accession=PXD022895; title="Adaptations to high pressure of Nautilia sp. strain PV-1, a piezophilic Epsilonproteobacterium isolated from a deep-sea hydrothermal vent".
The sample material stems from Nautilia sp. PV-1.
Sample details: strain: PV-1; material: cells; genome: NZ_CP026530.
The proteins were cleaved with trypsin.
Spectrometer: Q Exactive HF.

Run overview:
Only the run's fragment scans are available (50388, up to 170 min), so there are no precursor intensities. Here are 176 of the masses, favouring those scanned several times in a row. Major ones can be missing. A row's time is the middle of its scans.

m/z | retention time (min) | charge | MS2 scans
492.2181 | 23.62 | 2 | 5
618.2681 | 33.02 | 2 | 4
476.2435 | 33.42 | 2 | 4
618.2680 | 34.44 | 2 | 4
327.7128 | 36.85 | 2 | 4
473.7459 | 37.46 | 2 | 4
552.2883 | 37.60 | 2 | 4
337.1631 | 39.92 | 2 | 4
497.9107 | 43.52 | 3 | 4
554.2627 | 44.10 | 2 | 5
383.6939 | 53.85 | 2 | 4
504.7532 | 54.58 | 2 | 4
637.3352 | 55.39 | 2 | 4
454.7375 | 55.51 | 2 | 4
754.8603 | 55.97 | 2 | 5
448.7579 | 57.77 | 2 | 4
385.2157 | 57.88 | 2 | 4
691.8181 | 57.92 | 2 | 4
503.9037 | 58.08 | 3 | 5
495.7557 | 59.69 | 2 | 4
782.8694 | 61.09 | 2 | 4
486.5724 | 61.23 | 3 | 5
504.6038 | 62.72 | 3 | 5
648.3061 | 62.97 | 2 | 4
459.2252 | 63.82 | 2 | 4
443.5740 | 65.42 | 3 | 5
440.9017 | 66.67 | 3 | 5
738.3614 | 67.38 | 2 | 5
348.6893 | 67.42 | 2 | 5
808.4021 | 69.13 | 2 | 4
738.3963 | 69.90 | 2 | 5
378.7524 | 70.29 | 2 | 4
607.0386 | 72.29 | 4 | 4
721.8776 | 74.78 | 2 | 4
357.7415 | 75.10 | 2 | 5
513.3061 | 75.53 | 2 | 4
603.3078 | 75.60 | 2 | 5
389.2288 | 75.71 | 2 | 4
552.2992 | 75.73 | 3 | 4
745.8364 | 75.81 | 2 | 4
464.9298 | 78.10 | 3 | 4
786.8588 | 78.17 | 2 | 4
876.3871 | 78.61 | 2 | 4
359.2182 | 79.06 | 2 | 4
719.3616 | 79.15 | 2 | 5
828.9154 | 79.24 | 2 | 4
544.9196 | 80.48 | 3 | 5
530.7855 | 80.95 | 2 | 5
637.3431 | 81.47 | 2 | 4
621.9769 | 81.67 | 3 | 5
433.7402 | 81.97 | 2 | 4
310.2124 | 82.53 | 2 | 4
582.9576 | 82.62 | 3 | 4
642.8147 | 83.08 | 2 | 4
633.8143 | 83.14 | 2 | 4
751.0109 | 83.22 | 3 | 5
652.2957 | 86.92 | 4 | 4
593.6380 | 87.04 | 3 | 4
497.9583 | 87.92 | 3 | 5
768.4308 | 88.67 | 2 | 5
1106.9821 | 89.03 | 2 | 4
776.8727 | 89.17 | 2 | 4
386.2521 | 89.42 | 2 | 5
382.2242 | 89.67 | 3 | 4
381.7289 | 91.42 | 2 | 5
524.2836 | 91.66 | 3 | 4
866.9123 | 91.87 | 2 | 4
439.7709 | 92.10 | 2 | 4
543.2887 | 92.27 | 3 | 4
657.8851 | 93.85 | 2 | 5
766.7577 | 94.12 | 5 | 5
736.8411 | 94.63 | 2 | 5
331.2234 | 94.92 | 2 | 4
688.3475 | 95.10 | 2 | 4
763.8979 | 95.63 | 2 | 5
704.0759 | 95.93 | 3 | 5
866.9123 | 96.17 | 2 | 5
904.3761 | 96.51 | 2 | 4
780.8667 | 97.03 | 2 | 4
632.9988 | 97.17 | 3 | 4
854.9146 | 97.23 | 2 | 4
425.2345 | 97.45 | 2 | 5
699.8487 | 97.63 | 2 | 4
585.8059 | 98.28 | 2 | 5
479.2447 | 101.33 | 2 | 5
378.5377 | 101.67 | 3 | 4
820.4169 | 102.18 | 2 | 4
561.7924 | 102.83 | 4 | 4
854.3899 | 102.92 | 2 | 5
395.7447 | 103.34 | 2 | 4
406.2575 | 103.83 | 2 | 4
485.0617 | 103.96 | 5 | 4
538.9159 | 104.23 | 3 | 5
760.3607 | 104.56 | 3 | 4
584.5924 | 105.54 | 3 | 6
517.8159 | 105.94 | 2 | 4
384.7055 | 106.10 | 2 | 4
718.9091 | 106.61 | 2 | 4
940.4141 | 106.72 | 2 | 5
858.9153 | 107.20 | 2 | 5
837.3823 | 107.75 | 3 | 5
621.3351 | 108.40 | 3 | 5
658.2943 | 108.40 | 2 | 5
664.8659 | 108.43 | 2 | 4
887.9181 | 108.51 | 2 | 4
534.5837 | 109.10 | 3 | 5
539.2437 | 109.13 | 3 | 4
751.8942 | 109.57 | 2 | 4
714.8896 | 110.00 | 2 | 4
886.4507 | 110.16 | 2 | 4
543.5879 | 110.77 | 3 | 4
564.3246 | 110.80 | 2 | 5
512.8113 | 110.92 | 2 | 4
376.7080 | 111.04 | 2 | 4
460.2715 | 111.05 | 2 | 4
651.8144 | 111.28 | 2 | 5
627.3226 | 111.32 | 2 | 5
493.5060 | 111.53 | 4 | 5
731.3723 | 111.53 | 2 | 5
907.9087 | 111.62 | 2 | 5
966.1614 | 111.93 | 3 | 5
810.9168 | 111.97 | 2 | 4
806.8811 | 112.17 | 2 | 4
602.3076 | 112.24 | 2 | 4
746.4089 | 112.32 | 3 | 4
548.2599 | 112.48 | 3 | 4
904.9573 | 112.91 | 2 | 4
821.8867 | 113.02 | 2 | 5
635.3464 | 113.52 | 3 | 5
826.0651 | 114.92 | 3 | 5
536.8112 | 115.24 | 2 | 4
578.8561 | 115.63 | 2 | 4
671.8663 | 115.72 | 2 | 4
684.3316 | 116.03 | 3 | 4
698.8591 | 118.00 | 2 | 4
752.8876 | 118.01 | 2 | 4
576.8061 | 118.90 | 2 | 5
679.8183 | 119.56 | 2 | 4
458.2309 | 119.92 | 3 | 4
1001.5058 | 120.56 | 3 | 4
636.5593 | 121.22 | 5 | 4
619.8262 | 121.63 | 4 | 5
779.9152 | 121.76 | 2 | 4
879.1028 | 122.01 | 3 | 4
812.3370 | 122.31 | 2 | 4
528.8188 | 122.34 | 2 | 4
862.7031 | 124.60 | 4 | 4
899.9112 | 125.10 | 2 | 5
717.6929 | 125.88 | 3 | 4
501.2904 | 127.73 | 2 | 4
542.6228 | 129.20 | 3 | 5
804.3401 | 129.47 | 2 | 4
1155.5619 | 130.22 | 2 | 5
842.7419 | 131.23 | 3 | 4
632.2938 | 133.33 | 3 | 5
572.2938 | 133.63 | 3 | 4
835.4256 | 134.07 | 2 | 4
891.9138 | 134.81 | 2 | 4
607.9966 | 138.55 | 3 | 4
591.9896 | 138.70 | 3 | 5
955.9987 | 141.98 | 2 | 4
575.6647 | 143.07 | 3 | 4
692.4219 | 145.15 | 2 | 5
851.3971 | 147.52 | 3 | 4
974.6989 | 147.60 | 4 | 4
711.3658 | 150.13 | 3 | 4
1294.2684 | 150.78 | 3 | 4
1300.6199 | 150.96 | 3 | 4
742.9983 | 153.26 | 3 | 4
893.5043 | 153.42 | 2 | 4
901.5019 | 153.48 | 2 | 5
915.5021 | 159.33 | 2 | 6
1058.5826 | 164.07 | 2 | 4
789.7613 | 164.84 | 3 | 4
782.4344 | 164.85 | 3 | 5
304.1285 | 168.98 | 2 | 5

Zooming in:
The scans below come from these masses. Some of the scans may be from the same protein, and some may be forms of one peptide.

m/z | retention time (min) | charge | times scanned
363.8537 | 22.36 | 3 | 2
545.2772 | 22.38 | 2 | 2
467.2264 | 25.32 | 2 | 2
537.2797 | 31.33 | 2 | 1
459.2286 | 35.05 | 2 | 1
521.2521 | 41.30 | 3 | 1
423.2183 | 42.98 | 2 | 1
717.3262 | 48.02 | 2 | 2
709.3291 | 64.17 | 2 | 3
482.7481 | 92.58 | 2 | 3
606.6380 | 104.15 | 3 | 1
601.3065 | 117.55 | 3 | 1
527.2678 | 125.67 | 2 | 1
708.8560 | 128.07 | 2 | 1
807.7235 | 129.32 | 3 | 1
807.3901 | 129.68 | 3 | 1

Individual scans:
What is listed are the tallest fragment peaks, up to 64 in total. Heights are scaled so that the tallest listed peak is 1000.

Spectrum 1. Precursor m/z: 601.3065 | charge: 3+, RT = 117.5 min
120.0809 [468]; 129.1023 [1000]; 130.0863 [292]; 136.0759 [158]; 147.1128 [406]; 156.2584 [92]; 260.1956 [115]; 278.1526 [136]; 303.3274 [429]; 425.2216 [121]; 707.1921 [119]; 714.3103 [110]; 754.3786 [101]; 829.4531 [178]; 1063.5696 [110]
Fragment annotation: 147.1128 (y(1) +K), 278.1526 (y(2) +M), 425.2216 (y(3) +F), 754.3786 (y(6) +TDI), 129.1023 (y(1)-H2O), 130.0863 (y(1)-NH3), 120.0809 (imm(F))
Ranked matches:
1) KFEDTKADITDIFMK (confidence 90%)
From: NADH-ubiquinone oxidoreductase (NAMH_1421, B9L625, Nautilia profundicola)

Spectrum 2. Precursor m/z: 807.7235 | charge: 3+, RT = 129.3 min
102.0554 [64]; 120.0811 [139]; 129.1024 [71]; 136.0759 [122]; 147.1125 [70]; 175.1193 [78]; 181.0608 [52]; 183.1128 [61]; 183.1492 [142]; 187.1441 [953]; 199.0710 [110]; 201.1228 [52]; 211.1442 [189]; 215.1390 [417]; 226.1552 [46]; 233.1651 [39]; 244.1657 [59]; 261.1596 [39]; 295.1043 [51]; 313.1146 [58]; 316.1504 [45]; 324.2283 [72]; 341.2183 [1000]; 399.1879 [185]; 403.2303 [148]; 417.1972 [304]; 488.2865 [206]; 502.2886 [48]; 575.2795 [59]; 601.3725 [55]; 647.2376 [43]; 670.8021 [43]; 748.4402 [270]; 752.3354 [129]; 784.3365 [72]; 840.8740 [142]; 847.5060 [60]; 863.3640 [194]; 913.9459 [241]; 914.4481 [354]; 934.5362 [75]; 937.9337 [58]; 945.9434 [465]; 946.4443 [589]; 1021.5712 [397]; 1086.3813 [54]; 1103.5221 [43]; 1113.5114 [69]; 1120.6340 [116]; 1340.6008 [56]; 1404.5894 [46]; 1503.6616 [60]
Fragment annotation: 175.1193 (y(1) +R), 403.2303 (y(3) +LD), 575.2795 (y(5) +GD), 863.3640 (y(7) +C[Carbamidomethyl]Q), 1113.5114 (y(9) +HI), 1404.5894 (y(12) +GSM[Oxidation]), 784.3365 (y(13)++ +Y), 840.8740 (y(14)++ +L), 945.9434 (y(16)++ +PL), 1103.5221 (y(19)++ +SDI), 215.1390 (b(2) +TL), 417.1972 (b(4) +SD), 1340.6008 (y(12)-CH4SO), 1503.6616 (y(13)-CH4SO), 752.3354 (y(13)-CH4SO++), 913.9459 (y(16)-CH4SO++), 399.1879 (b(4)-H2O), 914.4481 (b(16)-H2O++), 187.1441 (a(2)), 183.1128 (LS-H2O internal), 183.1492 (IP-CO internal), 201.1228 (LS internal), 211.1442 (IP internal), 316.1504 (LSD internal), 324.2283 (IPL internal), 136.0759 (imm(Y)), 946.4443 (y(16)++ isotope)
Ranked matches:
1) TLSDIPLLYGSM[Oxidation]HIC[Carbamidomethyl]QGDLDR selected as M+1 (confidence 99%)
From: NADH-ubiquinone oxidoreductase (NAMH_1421, B9L625, Nautilia profundicola)

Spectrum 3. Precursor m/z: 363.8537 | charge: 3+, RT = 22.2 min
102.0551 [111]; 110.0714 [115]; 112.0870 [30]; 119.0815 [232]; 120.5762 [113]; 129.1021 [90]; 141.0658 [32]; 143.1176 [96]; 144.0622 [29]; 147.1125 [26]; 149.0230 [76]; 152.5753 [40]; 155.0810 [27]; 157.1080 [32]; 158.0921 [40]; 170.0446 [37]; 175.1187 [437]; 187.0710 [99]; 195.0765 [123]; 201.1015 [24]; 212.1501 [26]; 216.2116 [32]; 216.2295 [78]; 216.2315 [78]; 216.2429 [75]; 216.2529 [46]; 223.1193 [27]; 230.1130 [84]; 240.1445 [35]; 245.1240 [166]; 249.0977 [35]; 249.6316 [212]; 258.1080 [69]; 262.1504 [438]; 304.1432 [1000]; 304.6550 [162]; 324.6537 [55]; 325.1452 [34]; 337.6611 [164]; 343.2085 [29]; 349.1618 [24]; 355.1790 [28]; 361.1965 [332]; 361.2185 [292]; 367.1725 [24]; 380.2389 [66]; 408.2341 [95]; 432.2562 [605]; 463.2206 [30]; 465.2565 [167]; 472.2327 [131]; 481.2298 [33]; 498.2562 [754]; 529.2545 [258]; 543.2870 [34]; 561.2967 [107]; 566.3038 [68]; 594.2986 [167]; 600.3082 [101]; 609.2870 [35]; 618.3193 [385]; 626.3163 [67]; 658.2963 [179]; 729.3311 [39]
Fragment annotation: 175.1187 (y(1) +R), 262.1504 (y(2) +S), 361.2185 (y(3) +V), 432.2562 (y(4) +A), 561.2967 (y(5) +E), 618.3193 (y(6) +G), 304.1432 (b(2) +RM[Oxidation]), 152.5753 (b(2)++), 201.1015 (b(3)++ +P), 472.2327 (b(4) +A), 529.2545 (b(5) +G), 658.2963 (b(6) +E), 729.3311 (b(7) +A), 157.1080 (y(1)-H2O), 158.0921 (y(1)-NH3), 245.1240 (y(2)-NH3), 343.2085 (y(3)-H2O), 543.2870 (y(5)-H2O), 600.3082 (y(6)-H2O), 240.1445 (b(2)-CH4SO), 144.0622 (b(2)-NH3++), 408.2341 (b(4)-CH4SO), 465.2565 (b(5)-CH4SO), 594.2986 (b(6)-CH4SO), 187.0710 (GE internal), 258.1080 (AGE internal), 102.0551 (imm(E)), 112.0870 (imm(R-NH3))
Ranked matches:
1) RM[Oxidation]PAGEAVSR (confidence 99%)
From: NADH-ubiquinone oxidoreductase (NAMH_1421, B9L625, Nautilia profundicola)

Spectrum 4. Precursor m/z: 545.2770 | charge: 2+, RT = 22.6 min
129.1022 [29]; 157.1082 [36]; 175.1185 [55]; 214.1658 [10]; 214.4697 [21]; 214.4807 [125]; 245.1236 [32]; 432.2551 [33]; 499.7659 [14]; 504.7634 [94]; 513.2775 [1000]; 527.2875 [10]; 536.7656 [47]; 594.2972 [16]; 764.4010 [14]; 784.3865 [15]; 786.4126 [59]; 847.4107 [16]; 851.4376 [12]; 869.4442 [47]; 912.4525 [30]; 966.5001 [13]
Fragment annotation: 175.1185 (y(1) +R), 432.2551 (y(4) +AVS), 786.4126 (y(8)), 157.1082 (y(1)-H2O), 245.1236 (y(2)-NH3), 869.4442 (y(9)-CH4SO), 594.2972 (b(6)-CH4SO), 764.4010 (b(8)-CH4SO), 851.4376 (b(9)-CH4SO), 513.2775 (parent-CH4SO++), 536.7656 (parent-NH3++)
Ranked matches:
1) RM[Oxidation]PAGEAVSR (confidence 90%)
From: NADH-ubiquinone oxidoreductase (NAMH_1421, B9L625, Nautilia profundicola)

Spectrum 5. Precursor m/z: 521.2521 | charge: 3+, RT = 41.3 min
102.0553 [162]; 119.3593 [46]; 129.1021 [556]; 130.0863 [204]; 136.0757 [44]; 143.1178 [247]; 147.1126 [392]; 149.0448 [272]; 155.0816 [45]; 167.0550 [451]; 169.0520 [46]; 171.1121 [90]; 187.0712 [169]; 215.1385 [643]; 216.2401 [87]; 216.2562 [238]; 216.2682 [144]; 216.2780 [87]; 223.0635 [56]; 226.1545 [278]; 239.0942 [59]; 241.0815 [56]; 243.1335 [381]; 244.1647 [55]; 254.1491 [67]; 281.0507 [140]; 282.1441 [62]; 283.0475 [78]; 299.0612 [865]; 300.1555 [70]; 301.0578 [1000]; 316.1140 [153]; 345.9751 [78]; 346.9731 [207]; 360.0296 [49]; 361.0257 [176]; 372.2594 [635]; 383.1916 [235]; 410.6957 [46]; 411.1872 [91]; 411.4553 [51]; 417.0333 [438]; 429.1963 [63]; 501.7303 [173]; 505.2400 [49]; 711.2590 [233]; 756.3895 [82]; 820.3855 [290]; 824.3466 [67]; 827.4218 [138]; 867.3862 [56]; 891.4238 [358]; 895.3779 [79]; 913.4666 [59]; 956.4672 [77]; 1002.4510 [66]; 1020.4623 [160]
Fragment annotation: 147.1126 (y(1) +K), 372.2594 (y(3) +PK), 820.3855 (y(7)), 410.6957 (y(7)++), 891.4238 (y(8) +A), 1020.4623 (y(9) +E), 243.1335 (b(2) +IE), 429.1963 (b(4) +EG), 129.1021 (y(1)-H2O), 130.0863 (y(1)-NH3), 756.3895 (y(7)-CH4SO), 827.4218 (y(8)-CH4SO), 956.4672 (y(9)-CH4SO), 1002.4510 (y(9)-H2O), 501.7303 (y(9)-H2O++), 411.1872 (b(4)-H2O), 215.1385 (a(2)), 282.1441 (EGI-H2O internal), 300.1555 (EGI internal), 316.1140 (EEG internal), 102.0553 (imm(E))
Ranked matches:
1) IEEGIEAGEM[Oxidation]DPKK (confidence 98%)
From: NADH-ubiquinone oxidoreductase (NAMH_1421, B9L625, Nautilia profundicola)

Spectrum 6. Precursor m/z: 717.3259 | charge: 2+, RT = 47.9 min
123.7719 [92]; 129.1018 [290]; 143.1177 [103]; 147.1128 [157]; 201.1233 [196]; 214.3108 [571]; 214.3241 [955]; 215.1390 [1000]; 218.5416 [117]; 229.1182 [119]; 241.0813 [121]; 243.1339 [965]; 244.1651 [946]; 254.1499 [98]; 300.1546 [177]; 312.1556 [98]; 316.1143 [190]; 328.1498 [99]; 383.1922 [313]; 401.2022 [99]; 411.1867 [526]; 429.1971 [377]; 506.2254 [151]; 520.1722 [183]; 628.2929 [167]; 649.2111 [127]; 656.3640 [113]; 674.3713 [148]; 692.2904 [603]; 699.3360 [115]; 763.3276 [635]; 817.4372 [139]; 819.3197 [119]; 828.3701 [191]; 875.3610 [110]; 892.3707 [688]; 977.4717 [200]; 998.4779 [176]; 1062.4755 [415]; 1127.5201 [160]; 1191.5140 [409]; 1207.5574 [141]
Compared with scan 5, the neutral mass is about 128.10 Da lighter. Recurring here: that scan's b(2), b(4) and y(1). Moved by the same mass: that scan's y(3) to 244.1651 (y(2) here), y(7) to 692.2904 (y(6) here), y(8) to 763.3276 (y(7) here), y(9) to 892.3707 (y(8) here).
Fragment annotation: 147.1128 (y(1) +K), 244.1651 (y(2) +P), 506.2254 (y(4) +M[Oxidation]D), 692.2904 (y(6) +GE), 763.3276 (y(7) +A), 892.3707 (y(8) +E), 1062.4755 (y(10) +GI), 1191.5140 (y(11) +E), 243.1339 (b(2) +IE), 429.1971 (b(4) +EG), 129.1018 (y(1)-H2O), 628.2929 (y(6)-CH4SO), 828.3701 (y(8)-CH4SO), 998.4779 (y(10)-CH4SO), 1127.5201 (y(11)-CH4SO), 411.1867 (b(4)-H2O), 215.1390 (a(2)), 401.2022 (a(4)), 300.1546 (EGI internal), 316.1143 (EEG internal)
Ranked matches:
1) IEEGIEAGEM[Oxidation]DPK (confidence 99%)
From: NADH-ubiquinone oxidoreductase (NAMH_1421, B9L625, Nautilia profundicola)

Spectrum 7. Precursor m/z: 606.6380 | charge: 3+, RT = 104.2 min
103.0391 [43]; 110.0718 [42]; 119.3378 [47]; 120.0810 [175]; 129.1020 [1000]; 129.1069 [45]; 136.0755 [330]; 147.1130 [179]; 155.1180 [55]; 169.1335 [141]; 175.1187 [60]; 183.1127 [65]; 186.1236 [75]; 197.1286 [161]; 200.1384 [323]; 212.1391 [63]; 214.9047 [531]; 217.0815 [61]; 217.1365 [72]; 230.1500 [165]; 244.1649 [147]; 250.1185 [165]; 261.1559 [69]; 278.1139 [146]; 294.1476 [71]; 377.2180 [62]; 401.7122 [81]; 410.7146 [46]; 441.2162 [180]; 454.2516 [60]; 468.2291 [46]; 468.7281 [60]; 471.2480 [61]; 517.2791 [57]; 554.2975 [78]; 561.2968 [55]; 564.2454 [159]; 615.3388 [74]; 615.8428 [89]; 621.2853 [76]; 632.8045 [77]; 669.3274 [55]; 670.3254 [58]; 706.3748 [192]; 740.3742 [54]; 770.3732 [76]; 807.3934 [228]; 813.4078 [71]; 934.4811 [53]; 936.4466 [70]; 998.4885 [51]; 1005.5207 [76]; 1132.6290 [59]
Against scan 1, this peptide measures about 15.99 Da heavier. Recurring here: that scan's y(1). Shifted by that mass: that scan's y(2) to 294.1476, y(3) to 441.2162, y(6) to 770.3732.
Fragment annotation: 147.1130 (y(1) +K), 294.1476 (y(2) +M[Oxidation]), 441.2162 (y(3) +F), 554.2975 (y(4) +I), 669.3274 (y(5) +D), 770.3732 (y(6) +T), 998.4885 (y(8) +DI), 621.2853 (b(5)), 410.7146 (b(7)++ +KA), 468.2291 (b(8)++ +D), 632.8045 (b(11)++ +ITD), 129.1020 (y(1)-H2O), 230.1500 (y(2)-CH4SO), 706.3748 (y(6)-CH4SO), 934.4811 (y(8)-CH4SO), 1005.5207 (y(9)-CH4SO), 401.7122 (b(7)-H2O++), 377.2180 (a(3)), 120.0810 (imm(F))
Ranked matches:
1) KFEDTKADITDIFM[Oxidation]K (confidence 99%)
From: NADH-ubiquinone oxidoreductase (NAMH_1421, B9L625, Nautilia profundicola)

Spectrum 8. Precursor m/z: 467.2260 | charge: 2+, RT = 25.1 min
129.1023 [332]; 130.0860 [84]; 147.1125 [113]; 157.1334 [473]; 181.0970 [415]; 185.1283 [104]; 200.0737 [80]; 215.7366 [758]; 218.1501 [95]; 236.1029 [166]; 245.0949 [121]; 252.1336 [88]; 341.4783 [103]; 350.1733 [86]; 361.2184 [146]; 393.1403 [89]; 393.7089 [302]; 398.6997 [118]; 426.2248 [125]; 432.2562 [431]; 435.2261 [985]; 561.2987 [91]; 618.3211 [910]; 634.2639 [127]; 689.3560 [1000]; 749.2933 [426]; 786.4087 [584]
Compared with scan 3, the neutral mass is about 156.10 Da lighter. Shared peaks include scan 3's y(3), y(4), y(5) and y(6).
Fragment annotation: 361.2184 (y(3) +VSR), 432.2562 (y(4) +A), 561.2987 (y(5) +E), 618.3211 (y(6) +G), 689.3560 (y(7) +A), 786.4087 (y(8) +P), 393.7089 (y(8)++), 245.0949 (b(2) +M[Oxidation]P), 181.0970 (b(2)-CH4SO), 252.1336 (b(3)-CH4SO), 435.2261 (parent-CH4SO++)
Ranked matches:
1) M[Oxidation]PAGEAVSR (confidence 99%)
From: NADH-ubiquinone oxidoreductase (NAMH_1421, B9L625, Nautilia profundicola)

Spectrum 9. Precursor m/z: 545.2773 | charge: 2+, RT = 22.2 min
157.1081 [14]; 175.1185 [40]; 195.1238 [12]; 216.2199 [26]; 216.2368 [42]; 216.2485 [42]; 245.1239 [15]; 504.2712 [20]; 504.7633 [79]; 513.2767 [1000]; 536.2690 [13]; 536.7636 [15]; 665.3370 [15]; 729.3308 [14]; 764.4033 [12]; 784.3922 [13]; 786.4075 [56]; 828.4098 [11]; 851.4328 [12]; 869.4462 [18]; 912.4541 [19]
Fragment annotation: 175.1185 (y(1) +R), 786.4075 (y(8)), 729.3308 (b(7)), 828.4098 (b(8) +V), 157.1081 (y(1)-H2O), 245.1239 (y(2)-NH3), 869.4462 (y(9)-CH4SO), 665.3370 (b(7)-CH4SO), 764.4033 (b(8)-CH4SO), 851.4328 (b(9)-CH4SO), 513.2767 (parent-CH4SO++), 536.2690 (parent-H2O++), 536.7636 (parent-NH3++)
Ranked matches:
1) RM[Oxidation]PAGEAVSR (confidence 90%)
From: NADH-ubiquinone oxidoreductase (NAMH_1421, B9L625, Nautilia profundicola)

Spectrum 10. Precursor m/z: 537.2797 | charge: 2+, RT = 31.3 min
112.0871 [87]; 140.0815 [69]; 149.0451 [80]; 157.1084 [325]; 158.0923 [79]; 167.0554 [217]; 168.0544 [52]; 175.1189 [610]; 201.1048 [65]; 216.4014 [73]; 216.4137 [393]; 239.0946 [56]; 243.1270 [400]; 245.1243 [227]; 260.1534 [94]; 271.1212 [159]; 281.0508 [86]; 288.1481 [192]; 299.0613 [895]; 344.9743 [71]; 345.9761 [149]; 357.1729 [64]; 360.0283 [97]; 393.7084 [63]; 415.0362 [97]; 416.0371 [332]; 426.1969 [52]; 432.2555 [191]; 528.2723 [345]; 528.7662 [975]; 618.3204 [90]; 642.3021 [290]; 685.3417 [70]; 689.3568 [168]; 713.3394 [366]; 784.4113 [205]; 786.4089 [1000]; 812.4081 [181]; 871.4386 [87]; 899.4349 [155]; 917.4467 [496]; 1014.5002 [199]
Relative to scan 3, this peptide measures about 15.99 Da lighter. Shared peaks include scan 3's y(1), y(4) and y(6). Shifted by that mass: scan 3's b(2) to 288.1481, b(6) to 642.3021, b(7) to 713.3394.
Fragment annotation: 175.1189 (y(1) +R), 432.2555 (y(4) +AVS), 618.3204 (y(6) +GE), 689.3568 (y(7) +A), 786.4089 (y(8) +P), 393.7084 (y(8)++), 917.4467 (y(9) +M), 288.1481 (b(2) +RM), 642.3021 (b(6)), 713.3394 (b(7) +A), 357.1729 (b(7)++), 812.4081 (b(8) +V), 899.4349 (b(9) +S), 157.1084 (y(1)-H2O), 158.0923 (y(1)-NH3), 245.1243 (y(2)-NH3), 271.1212 (b(2)-NH3), 260.1534 (a(2)), 685.3417 (a(7)), 784.4113 (a(8)), 871.4386 (a(9)), 528.2723 (parent-H2O++), 528.7662 (parent-NH3++), 426.1969 (PAGEA internal), 112.0871 (imm(R-NH3))
Ranked matches:
1) RMPAGEAVSR (confidence 99%)
From: NADH-ubiquinone oxidoreductase (NAMH_1421, B9L625, Nautilia profundicola)

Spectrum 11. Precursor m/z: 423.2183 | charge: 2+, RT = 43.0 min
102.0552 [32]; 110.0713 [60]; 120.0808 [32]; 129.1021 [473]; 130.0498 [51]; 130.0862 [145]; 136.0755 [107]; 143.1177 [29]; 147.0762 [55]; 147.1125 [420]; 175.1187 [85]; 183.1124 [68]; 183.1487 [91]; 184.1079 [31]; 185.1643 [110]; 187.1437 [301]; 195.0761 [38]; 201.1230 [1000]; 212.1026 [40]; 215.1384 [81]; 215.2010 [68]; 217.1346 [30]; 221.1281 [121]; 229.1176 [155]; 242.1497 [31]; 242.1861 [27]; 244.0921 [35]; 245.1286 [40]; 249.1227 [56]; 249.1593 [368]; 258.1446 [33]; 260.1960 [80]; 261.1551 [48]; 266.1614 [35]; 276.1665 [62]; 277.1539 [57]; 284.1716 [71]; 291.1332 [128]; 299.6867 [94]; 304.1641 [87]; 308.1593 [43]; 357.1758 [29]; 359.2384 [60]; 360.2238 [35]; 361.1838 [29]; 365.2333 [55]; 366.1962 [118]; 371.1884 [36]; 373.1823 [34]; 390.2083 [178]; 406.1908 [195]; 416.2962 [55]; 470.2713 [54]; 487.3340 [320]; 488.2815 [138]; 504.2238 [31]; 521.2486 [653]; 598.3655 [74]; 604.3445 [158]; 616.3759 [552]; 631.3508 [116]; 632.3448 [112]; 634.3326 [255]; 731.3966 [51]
Fragment annotation: 175.1187 (y(1) +R), 276.1665 (y(2) +T), 390.2083 (y(3) +N), 521.2486 (y(4) +M), 634.3326 (y(5) +L), 366.1962 (y(6)++ +P), 212.1026 (b(2) +NP), 373.1823 (y(3)-NH3), 504.2238 (y(4)-NH3), 195.0761 (b(2)-NH3), 308.1593 (b(3)-NH3), 184.1079 (a(2))
Ranked matches:
1) NPLMNTR (confidence 99%)
From: NADH-ubiquinone oxidoreductase (NAMH_1421, B9L625, Nautilia profundicola)

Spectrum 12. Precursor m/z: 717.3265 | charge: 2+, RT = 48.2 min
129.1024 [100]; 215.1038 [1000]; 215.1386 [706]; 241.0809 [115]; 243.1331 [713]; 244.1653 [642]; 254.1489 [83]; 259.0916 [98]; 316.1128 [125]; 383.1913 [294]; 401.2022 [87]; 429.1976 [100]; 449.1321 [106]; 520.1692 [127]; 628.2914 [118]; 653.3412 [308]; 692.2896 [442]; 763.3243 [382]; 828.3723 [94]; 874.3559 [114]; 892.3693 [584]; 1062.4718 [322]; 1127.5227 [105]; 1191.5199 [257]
The same precursor as scan 6 and at about the same time. Recurring here: that scan's b(2), b(4), y(2), y(6), y(7), y(8), y(10) and y(11).
Fragment annotation: 244.1653 (y(2) +PK), 692.2896 (y(6)), 763.3243 (y(7) +A), 892.3693 (y(8) +E), 1062.4718 (y(10) +GI), 1191.5199 (y(11) +E), 243.1331 (b(2) +IE), 429.1976 (b(4) +EG), 129.1024 (y(1)-H2O), 628.2914 (y(6)-CH4SO), 828.3723 (y(8)-CH4SO), 874.3559 (y(8)-H2O), 1127.5227 (y(11)-CH4SO), 215.1386 (a(2)), 401.2022 (a(4)), 241.0809 (EE-H2O internal), 259.0916 (EE internal), 316.1128 (EEG internal), 449.1321 (GEM[Oxidation]D internal)
Ranked matches:
1) IEEGIEAGEM[Oxidation]DPK (confidence 99%)
From: NADH-ubiquinone oxidoreductase (NAMH_1421, B9L625, Nautilia profundicola)

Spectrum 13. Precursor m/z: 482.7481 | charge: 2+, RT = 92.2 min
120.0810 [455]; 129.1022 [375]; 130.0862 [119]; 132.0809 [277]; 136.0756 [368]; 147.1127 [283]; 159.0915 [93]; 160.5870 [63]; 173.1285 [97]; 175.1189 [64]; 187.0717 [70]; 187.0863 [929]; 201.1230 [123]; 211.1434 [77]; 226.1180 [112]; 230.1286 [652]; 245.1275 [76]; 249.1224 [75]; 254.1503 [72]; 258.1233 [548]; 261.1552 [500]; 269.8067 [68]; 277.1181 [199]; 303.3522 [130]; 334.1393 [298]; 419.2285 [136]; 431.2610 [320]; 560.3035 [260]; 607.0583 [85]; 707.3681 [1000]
Fragment annotation: 147.1127 (y(1) +K), 261.1552 (y(2) +N), 431.2610 (y(4) +GI), 560.3035 (y(5) +E), 707.3681 (y(6) +F), 258.1233 (b(2) +AW), 129.1022 (y(1)-H2O), 130.0862 (y(1)-NH3), 230.1286 (a(2)), 187.0717 (EG internal), 249.1224 (FE-CO internal), 277.1181 (FE internal), 334.1393 (FEG internal), 120.0810 (imm(F)), 159.0915 (imm(W))
Ranked matches:
1) AWFEGINK (confidence 99%)
From: NADH-ubiquinone oxidoreductase (NAMH_1421, B9L625, Nautilia profundicola)

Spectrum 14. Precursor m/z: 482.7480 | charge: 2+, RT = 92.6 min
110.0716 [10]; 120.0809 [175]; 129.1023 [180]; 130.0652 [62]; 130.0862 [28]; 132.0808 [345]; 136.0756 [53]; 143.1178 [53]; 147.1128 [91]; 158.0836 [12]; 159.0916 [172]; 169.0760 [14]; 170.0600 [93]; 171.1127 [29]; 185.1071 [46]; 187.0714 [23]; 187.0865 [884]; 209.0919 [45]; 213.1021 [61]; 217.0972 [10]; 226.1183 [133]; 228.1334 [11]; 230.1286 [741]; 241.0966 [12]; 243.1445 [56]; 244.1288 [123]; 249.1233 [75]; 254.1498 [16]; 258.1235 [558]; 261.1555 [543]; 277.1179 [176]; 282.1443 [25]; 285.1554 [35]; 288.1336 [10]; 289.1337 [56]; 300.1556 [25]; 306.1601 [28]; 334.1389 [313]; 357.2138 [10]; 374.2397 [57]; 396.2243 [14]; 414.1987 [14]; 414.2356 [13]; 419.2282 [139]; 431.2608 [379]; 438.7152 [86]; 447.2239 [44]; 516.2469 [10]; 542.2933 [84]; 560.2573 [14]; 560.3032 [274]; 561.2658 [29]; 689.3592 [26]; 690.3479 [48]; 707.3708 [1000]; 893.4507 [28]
The same precursor as scan 13 and at about the same time. Shared peaks include scan 13's b(2), y(1), y(2), y(4), y(5) and y(6).
Fragment annotation: 147.1128 (y(1) +K), 261.1555 (y(2) +N), 374.2397 (y(3) +I), 431.2608 (y(4) +G), 560.3032 (y(5) +E), 707.3708 (y(6) +F), 893.4507 (y(7) +W), 447.2239 (y(7)++), 258.1235 (b(2) +AW), 129.1023 (y(1)-H2O), 130.0862 (y(1)-NH3), 243.1445 (y(2)-H2O), 244.1288 (y(2)-NH3), 357.2138 (y(3)-NH3), 414.2356 (y(4)-NH3), 542.2933 (y(5)-H2O), 689.3592 (y(6)-H2O), 690.3479 (y(6)-NH3), 438.7152 (y(7)-NH3++), 230.1286 (a(2)), 143.1178 (GI-CO internal), 171.1127 (GI internal), 187.0714 (EG internal), 228.1334 (IN internal), 249.1233 (FE-CO internal), 277.1179 (FE internal), 282.1443 (EGI-H2O internal), 285.1554 (GIN internal), 300.1556 (EGI internal), 334.1389 (FEG internal), 414.1987 (EGIN internal), 120.0809 (imm(F)), 159.0916 (imm(W))
Ranked matches:
1) AWFEGINK (confidence 99%)
From: NADH-ubiquinone oxidoreductase (NAMH_1421, B9L625, Nautilia profundicola)

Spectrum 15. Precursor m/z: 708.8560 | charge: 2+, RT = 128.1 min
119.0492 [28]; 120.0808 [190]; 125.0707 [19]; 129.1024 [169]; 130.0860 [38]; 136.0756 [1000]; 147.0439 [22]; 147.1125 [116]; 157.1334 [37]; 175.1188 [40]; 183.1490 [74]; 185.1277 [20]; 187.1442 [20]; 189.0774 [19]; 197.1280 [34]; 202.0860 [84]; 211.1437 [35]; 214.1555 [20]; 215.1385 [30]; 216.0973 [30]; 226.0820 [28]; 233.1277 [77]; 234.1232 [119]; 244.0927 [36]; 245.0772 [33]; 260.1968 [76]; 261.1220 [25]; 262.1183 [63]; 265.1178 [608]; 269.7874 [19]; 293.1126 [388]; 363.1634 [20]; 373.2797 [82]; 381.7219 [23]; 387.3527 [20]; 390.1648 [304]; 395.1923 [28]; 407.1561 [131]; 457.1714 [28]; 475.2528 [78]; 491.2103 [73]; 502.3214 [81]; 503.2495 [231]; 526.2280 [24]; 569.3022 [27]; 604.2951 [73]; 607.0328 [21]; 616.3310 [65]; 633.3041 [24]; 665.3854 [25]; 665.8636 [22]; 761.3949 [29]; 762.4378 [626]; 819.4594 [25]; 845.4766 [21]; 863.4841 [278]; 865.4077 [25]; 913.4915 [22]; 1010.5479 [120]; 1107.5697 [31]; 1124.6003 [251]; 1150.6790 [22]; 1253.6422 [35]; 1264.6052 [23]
Fragment annotation: 147.1125 (y(1) +K), 260.1968 (y(2) +L), 373.2797 (y(3) +I), 502.3214 (y(4) +E), 665.3854 (y(5) +Y), 762.4378 (y(6) +P), 381.7219 (y(6)++), 863.4841 (y(7) +T), 1010.5479 (y(8) +F), 1124.6003 (y(9) +N), 1253.6422 (y(10) +E), 293.1126 (b(2) +YE), 407.1561 (b(3) +N), 129.1024 (y(1)-H2O), 130.0860 (y(1)-NH3), 845.4766 (y(7)-H2O), 1107.5697 (y(9)-NH3), 265.1178 (a(2)), 216.0973 (EN-CO internal), 226.0820 (EN-H2O internal), 233.1277 (PY-CO internal), 234.1232 (NF-CO internal), 244.0927 (EN internal), 261.1220 (PY internal), 262.1183 (NF internal), 363.1634 (NFT internal), 390.1648 (PYE internal), 491.2103 (TPYE internal), 503.2495 (PYEI internal), 616.3310 (PYEIL internal), 120.0808 (imm(F)), 136.0756 (imm(Y))
Ranked matches:
1) YENFTPYEILK (confidence 99%)
From: Lipoprotein (NAMH_1532, B9L6D3, Nautilia profundicola)

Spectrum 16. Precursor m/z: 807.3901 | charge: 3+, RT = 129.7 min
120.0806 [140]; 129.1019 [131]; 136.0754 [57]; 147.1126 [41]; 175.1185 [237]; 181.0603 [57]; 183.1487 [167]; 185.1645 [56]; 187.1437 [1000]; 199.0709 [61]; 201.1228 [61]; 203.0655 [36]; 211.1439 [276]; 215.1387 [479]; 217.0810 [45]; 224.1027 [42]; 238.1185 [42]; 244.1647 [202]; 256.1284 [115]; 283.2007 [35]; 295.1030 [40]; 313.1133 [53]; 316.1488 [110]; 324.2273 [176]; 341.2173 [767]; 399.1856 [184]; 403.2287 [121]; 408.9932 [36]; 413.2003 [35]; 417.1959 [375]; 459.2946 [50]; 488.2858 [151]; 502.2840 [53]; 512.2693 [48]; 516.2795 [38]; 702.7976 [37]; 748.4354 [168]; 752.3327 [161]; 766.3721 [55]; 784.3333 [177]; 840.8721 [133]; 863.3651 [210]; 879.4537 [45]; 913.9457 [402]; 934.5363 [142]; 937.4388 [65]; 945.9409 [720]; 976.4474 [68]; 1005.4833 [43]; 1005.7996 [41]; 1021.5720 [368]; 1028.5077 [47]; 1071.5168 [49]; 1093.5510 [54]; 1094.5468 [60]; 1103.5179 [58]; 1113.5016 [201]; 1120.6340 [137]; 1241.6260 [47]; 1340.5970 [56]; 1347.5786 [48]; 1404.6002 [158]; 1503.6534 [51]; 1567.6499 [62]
Fragment annotation: 175.1185 (y(1) +R), 403.2287 (y(3) +LD), 863.3651 (y(7)), 976.4474 (y(8) +I), 1113.5016 (y(9) +H), 1347.5786 (y(11) +SM[Oxidation]), 1404.6002 (y(12) +G), 702.7976 (y(12)++), 1567.6499 (y(13) +Y), 784.3333 (y(13)++), 840.8721 (y(14)++ +L), 945.9409 (y(16)++ +PL), 1103.5179 (y(19)++ +SDI), 215.1387 (b(2) +TL), 417.1959 (b(4) +SD), 1340.5970 (y(12)-CH4SO), 1503.6534 (y(13)-CH4SO), 752.3327 (y(13)-CH4SO++), 913.9457 (y(16)-CH4SO++), 937.4388 (y(16)-NH3++), 1071.5168 (y(19)-CH4SO++), 399.1856 (b(4)-H2O), 512.2693 (b(5)-H2O), 187.1437 (a(2)), 183.1487 (IP-CO internal), 201.1228 (LS internal), 203.0655 (SD internal), 211.1439 (IP internal), 316.1488 (LSD internal), 324.2273 (IPL internal), 413.2003 (SDIP internal), 136.0754 (imm(Y))
Ranked matches:
1) TLSDIPLLYGSM[Oxidation]HIC[Carbamidomethyl]QGDLDR (confidence 99%)
From: NADH-ubiquinone oxidoreductase (NAMH_1421, B9L625, Nautilia profundicola)

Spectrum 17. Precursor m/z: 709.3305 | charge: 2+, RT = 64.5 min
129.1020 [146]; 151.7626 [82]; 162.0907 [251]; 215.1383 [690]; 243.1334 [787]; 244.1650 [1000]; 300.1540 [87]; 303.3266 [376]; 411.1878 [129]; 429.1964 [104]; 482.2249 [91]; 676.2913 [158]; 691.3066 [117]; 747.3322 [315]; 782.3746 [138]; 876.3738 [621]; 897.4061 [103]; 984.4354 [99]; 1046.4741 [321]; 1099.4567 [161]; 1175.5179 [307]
Against scan 6, the neutral mass is about 15.99 Da lighter. Shared peaks include scan 6's b(2), b(4) and y(2). Shifted by that mass: that scan's y(6) to 676.2913, y(7) to 747.3322, y(8) to 876.3738, y(10) to 1046.4741, y(11) to 1175.5179.
Fragment annotation: 244.1650 (y(2) +PK), 676.2913 (y(6)), 747.3322 (y(7) +A), 876.3738 (y(8) +E), 1046.4741 (y(10) +GI), 1175.5179 (y(11) +E), 243.1334 (b(2) +IE), 429.1964 (b(4) +EG), 129.1020 (y(1)-H2O), 411.1878 (b(4)-H2O), 215.1383 (a(2)), 300.1540 (EGI internal)
Ranked matches:
1) IEEGIEAGEMDPK (confidence 99%)
From: NADH-ubiquinone oxidoreductase (NAMH_1421, B9L625, Nautilia profundicola)

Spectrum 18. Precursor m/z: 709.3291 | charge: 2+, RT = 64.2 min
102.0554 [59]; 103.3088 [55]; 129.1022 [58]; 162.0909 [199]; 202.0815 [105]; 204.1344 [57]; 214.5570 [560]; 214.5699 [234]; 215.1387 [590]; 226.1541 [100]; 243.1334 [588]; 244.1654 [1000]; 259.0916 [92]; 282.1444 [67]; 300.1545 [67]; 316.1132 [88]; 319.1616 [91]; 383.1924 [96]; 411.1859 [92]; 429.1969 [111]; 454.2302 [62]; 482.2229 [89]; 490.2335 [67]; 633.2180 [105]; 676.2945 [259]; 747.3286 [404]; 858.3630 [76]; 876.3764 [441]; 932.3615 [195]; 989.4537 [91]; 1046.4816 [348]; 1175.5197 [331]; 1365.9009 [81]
Same precursor as scan 17 and at about the same time. Shared peaks include scan 17's b(2), b(4), y(2), y(6), y(7), y(8), y(10) and y(11).
Fragment annotation: 244.1654 (y(2) +PK), 490.2335 (y(4) +MD), 676.2945 (y(6) +GE), 747.3286 (y(7) +A), 876.3764 (y(8) +E), 989.4537 (y(9) +I), 1046.4816 (y(10) +G), 1175.5197 (y(11) +E), 243.1334 (b(2) +IE), 429.1969 (b(4) +EG), 129.1022 (y(1)-H2O), 226.1541 (y(2)-H2O), 858.3630 (y(8)-H2O), 411.1859 (b(4)-H2O), 215.1387 (a(2)), 259.0916 (EE internal), 282.1444 (EGI-H2O internal), 300.1545 (EGI internal), 316.1132 (EEG internal), 102.0554 (imm(E))
Ranked matches:
1) IEEGIEAGEMDPK (confidence 99%)
From: NADH-ubiquinone oxidoreductase (NAMH_1421, B9L625, Nautilia profundicola)

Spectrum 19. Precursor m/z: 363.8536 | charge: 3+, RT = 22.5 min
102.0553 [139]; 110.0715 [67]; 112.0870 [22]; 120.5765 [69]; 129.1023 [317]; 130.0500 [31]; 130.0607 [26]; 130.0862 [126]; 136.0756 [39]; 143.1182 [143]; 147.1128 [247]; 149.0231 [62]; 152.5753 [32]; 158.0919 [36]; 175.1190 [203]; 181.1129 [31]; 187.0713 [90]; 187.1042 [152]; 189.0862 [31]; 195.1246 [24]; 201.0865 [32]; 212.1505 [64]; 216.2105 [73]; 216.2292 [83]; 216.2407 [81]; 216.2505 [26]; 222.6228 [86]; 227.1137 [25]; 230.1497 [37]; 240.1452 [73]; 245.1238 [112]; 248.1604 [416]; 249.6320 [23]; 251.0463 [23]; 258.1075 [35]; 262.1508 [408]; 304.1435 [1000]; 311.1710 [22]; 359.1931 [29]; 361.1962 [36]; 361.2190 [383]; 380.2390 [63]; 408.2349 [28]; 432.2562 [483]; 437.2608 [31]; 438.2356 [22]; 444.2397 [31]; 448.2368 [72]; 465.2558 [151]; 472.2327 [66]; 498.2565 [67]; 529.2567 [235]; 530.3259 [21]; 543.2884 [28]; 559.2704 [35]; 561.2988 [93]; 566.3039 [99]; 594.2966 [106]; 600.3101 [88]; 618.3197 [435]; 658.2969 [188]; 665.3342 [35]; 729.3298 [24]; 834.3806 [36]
Same precursor as scan 3 and at about the same time. The peaks in common include scan 3's b(6), b(7), y(1), y(2), y(3), y(4), y(5) and y(6).
Fragment annotation: 175.1190 (y(1) +R), 262.1508 (y(2) +S), 361.2190 (y(3) +V), 181.1129 (y(3)++), 432.2562 (y(4) +A), 561.2988 (y(5) +E), 618.3197 (y(6) +G), 304.1435 (b(2) +RM[Oxidation]), 152.5753 (b(2)++), 472.2327 (b(4) +PA), 529.2567 (b(5) +G), 658.2969 (b(6) +E), 729.3298 (b(7) +A), 158.0919 (y(1)-NH3), 245.1238 (y(2)-NH3), 543.2884 (y(5)-H2O), 600.3101 (y(6)-H2O), 240.1452 (b(2)-CH4SO), 408.2349 (b(4)-CH4SO), 465.2558 (b(5)-CH4SO), 594.2966 (b(6)-CH4SO), 665.3342 (b(7)-CH4SO), 444.2397 (a(4)), 187.0713 (GE internal), 201.0865 (EA internal), 258.1075 (AGE internal), 102.0553 (imm(E)), 112.0870 (imm(R-NH3))
Ranked matches:
1) RM[Oxidation]PAGEAVSR (confidence 99%)
From: NADH-ubiquinone oxidoreductase (NAMH_1421, B9L625, Nautilia profundicola)

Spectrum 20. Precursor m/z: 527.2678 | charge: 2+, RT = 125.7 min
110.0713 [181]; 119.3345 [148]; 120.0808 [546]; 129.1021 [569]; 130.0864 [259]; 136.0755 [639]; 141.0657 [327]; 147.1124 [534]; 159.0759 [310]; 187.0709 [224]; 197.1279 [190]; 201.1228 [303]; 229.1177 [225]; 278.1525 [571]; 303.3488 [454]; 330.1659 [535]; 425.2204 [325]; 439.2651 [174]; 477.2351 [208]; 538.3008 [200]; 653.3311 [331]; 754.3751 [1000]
Compared with scan 1, this peptide measures about 748.38 Da lighter. Recurring here: that scan's y(1), y(2), y(3) and y(6).
Fragment annotation: 147.1124 (y(1) +K), 278.1525 (y(2) +M), 425.2204 (y(3) +F), 538.3008 (y(4) +I), 653.3311 (y(5) +D), 754.3751 (y(6) +T), 187.0709 (b(2) +AD), 129.1021 (y(1)-H2O), 130.0864 (y(1)-NH3), 159.0759 (a(2)), 201.1228 (DI-CO internal), 229.1177 (DI internal), 330.1659 (DIT internal), 477.2351 (TDIF internal), 120.0808 (imm(F))
Ranked matches:
1) ADITDIFMK (confidence 99%)
From: NADH-ubiquinone oxidoreductase (NAMH_1421, B9L625, Nautilia profundicola)

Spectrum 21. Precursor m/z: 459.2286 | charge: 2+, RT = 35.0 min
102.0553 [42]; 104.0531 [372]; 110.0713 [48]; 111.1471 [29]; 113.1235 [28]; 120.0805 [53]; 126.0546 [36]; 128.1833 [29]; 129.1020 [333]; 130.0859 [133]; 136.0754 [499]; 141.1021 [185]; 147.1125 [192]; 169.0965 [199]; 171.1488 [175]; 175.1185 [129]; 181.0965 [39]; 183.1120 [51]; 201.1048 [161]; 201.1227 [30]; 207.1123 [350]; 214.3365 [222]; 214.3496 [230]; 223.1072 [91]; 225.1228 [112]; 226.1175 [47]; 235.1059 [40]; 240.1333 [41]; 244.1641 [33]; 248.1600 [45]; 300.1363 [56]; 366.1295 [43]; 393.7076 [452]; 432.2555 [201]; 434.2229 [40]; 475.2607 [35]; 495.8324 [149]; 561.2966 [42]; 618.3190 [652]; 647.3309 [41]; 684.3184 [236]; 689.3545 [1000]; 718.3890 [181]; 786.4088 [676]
Compared with scan 8, the neutral mass is about 15.99 Da lighter. Shared peaks include that scan's y(4), y(5), y(6), y(7), y(8) and y(8)++.
Fragment annotation: 175.1185 (y(1) +R), 432.2555 (y(4) +AVS), 561.2966 (y(5) +E), 618.3190 (y(6) +G), 689.3545 (y(7) +A), 786.4088 (y(8) +P), 393.7076 (y(8)++), 300.1363 (b(3) +MPA), 201.1048 (a(2)), 141.1021 (PA-CO internal), 169.0965 (PA internal), 226.1175 (PAG internal), 102.0553 (imm(E)), 104.0531 (imm(M))
Ranked matches:
1) MPAGEAVSR (confidence 99%)
From: NADH-ubiquinone oxidoreductase (NAMH_1421, B9L625, Nautilia profundicola)

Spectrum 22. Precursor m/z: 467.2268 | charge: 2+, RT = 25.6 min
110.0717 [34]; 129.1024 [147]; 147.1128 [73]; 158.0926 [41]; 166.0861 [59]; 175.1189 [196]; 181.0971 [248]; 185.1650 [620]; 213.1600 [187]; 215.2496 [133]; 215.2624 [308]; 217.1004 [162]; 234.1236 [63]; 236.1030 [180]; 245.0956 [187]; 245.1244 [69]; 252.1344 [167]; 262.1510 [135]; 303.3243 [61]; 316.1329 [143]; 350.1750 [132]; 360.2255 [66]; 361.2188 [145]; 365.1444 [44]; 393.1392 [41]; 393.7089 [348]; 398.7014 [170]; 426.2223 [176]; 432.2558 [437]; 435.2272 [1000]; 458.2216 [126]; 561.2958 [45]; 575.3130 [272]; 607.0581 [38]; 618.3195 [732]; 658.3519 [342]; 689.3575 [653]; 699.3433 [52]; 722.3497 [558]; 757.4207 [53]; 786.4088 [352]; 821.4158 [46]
Same precursor as scan 8 and at about the same time. The peaks in common include scan 8's b(2), y(3), y(4), y(5), y(6), y(7), y(8) and y(8)++.
Fragment annotation: 175.1189 (y(1) +R), 262.1510 (y(2) +S), 361.2188 (y(3) +V), 432.2558 (y(4) +A), 561.2958 (y(5) +E), 618.3195 (y(6) +G), 689.3575 (y(7) +A), 786.4088 (y(8) +P), 393.7089 (y(8)++), 245.0956 (b(2) +M[Oxidation]P), 316.1329 (b(3) +A), 158.0926 (y(1)-NH3), 245.1244 (y(2)-NH3), 181.0971 (b(2)-CH4SO), 252.1344 (b(3)-CH4SO), 217.1004 (a(2)), 435.2272 (parent-CH4SO++), 458.2216 (parent-H2O++)
Ranked matches:
1) M[Oxidation]PAGEAVSR (confidence 99%)
From: NADH-ubiquinone oxidoreductase (NAMH_1421, B9L625, Nautilia profundicola)

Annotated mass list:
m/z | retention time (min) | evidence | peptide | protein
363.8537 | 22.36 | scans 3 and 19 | RM[Oxidation]PAGEAVSR | NADH-ubiquinone oxidoreductase (B9L625)
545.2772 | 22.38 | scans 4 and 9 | RM[Oxidation]PAGEAVSR | NADH-ubiquinone oxidoreductase (B9L625)
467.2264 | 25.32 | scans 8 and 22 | M[Oxidation]PAGEAVSR | NADH-ubiquinone oxidoreductase (B9L625)
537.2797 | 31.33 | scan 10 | RMPAGEAVSR | NADH-ubiquinone oxidoreductase (B9L625)
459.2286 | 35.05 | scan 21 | MPAGEAVSR | NADH-ubiquinone oxidoreductase (B9L625)
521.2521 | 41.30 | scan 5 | IEEGIEAGEM[Oxidation]DPKK | NADH-ubiquinone oxidoreductase (B9L625)
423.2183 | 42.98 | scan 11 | NPLMNTR | NADH-ubiquinone oxidoreductase (B9L625)
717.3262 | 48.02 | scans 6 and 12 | IEEGIEAGEM[Oxidation]DPK | NADH-ubiquinone oxidoreductase (B9L625)
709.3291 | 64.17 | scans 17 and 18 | IEEGIEAGEMDPK | NADH-ubiquinone oxidoreductase (B9L625)
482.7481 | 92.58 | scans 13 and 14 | AWFEGINK | NADH-ubiquinone oxidoreductase (B9L625)
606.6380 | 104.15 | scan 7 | KFEDTKADITDIFM[Oxidation]K | NADH-ubiquinone oxidoreductase (B9L625)
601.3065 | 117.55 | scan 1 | KFEDTKADITDIFMK | NADH-ubiquinone oxidoreductase (B9L625)
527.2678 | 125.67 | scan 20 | ADITDIFMK | NADH-ubiquinone oxidoreductase (B9L625)
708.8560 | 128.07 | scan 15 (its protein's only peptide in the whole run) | YENFTPYEILK | Lipoprotein (B9L6D3) (rests on one peptide)
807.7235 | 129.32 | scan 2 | TLSDIPLLYGSM[Oxidation]HIC[Carbamidomethyl]QGDLDR selected as M+1 | NADH-ubiquinone oxidoreductase (B9L625)
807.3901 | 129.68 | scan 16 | TLSDIPLLYGSM[Oxidation]HIC[Carbamidomethyl]QGDLDR | NADH-ubiquinone oxidoreductase (B9L625)

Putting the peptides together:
- Scans 1, 2, 3, 4, 5, 6, 7, 8, 9, 10, 11, 12, 13, 14, 16, 17, 18, 19, 20, 21 and 22: 9 peptides of NADH-ubiquinone oxidoreductase (NAMH_1421, B9L625, Nautilia profundicola). These scans cover residues 341-348, 352-373, 453-466, 475-484 and 529-549 of its 549 residues.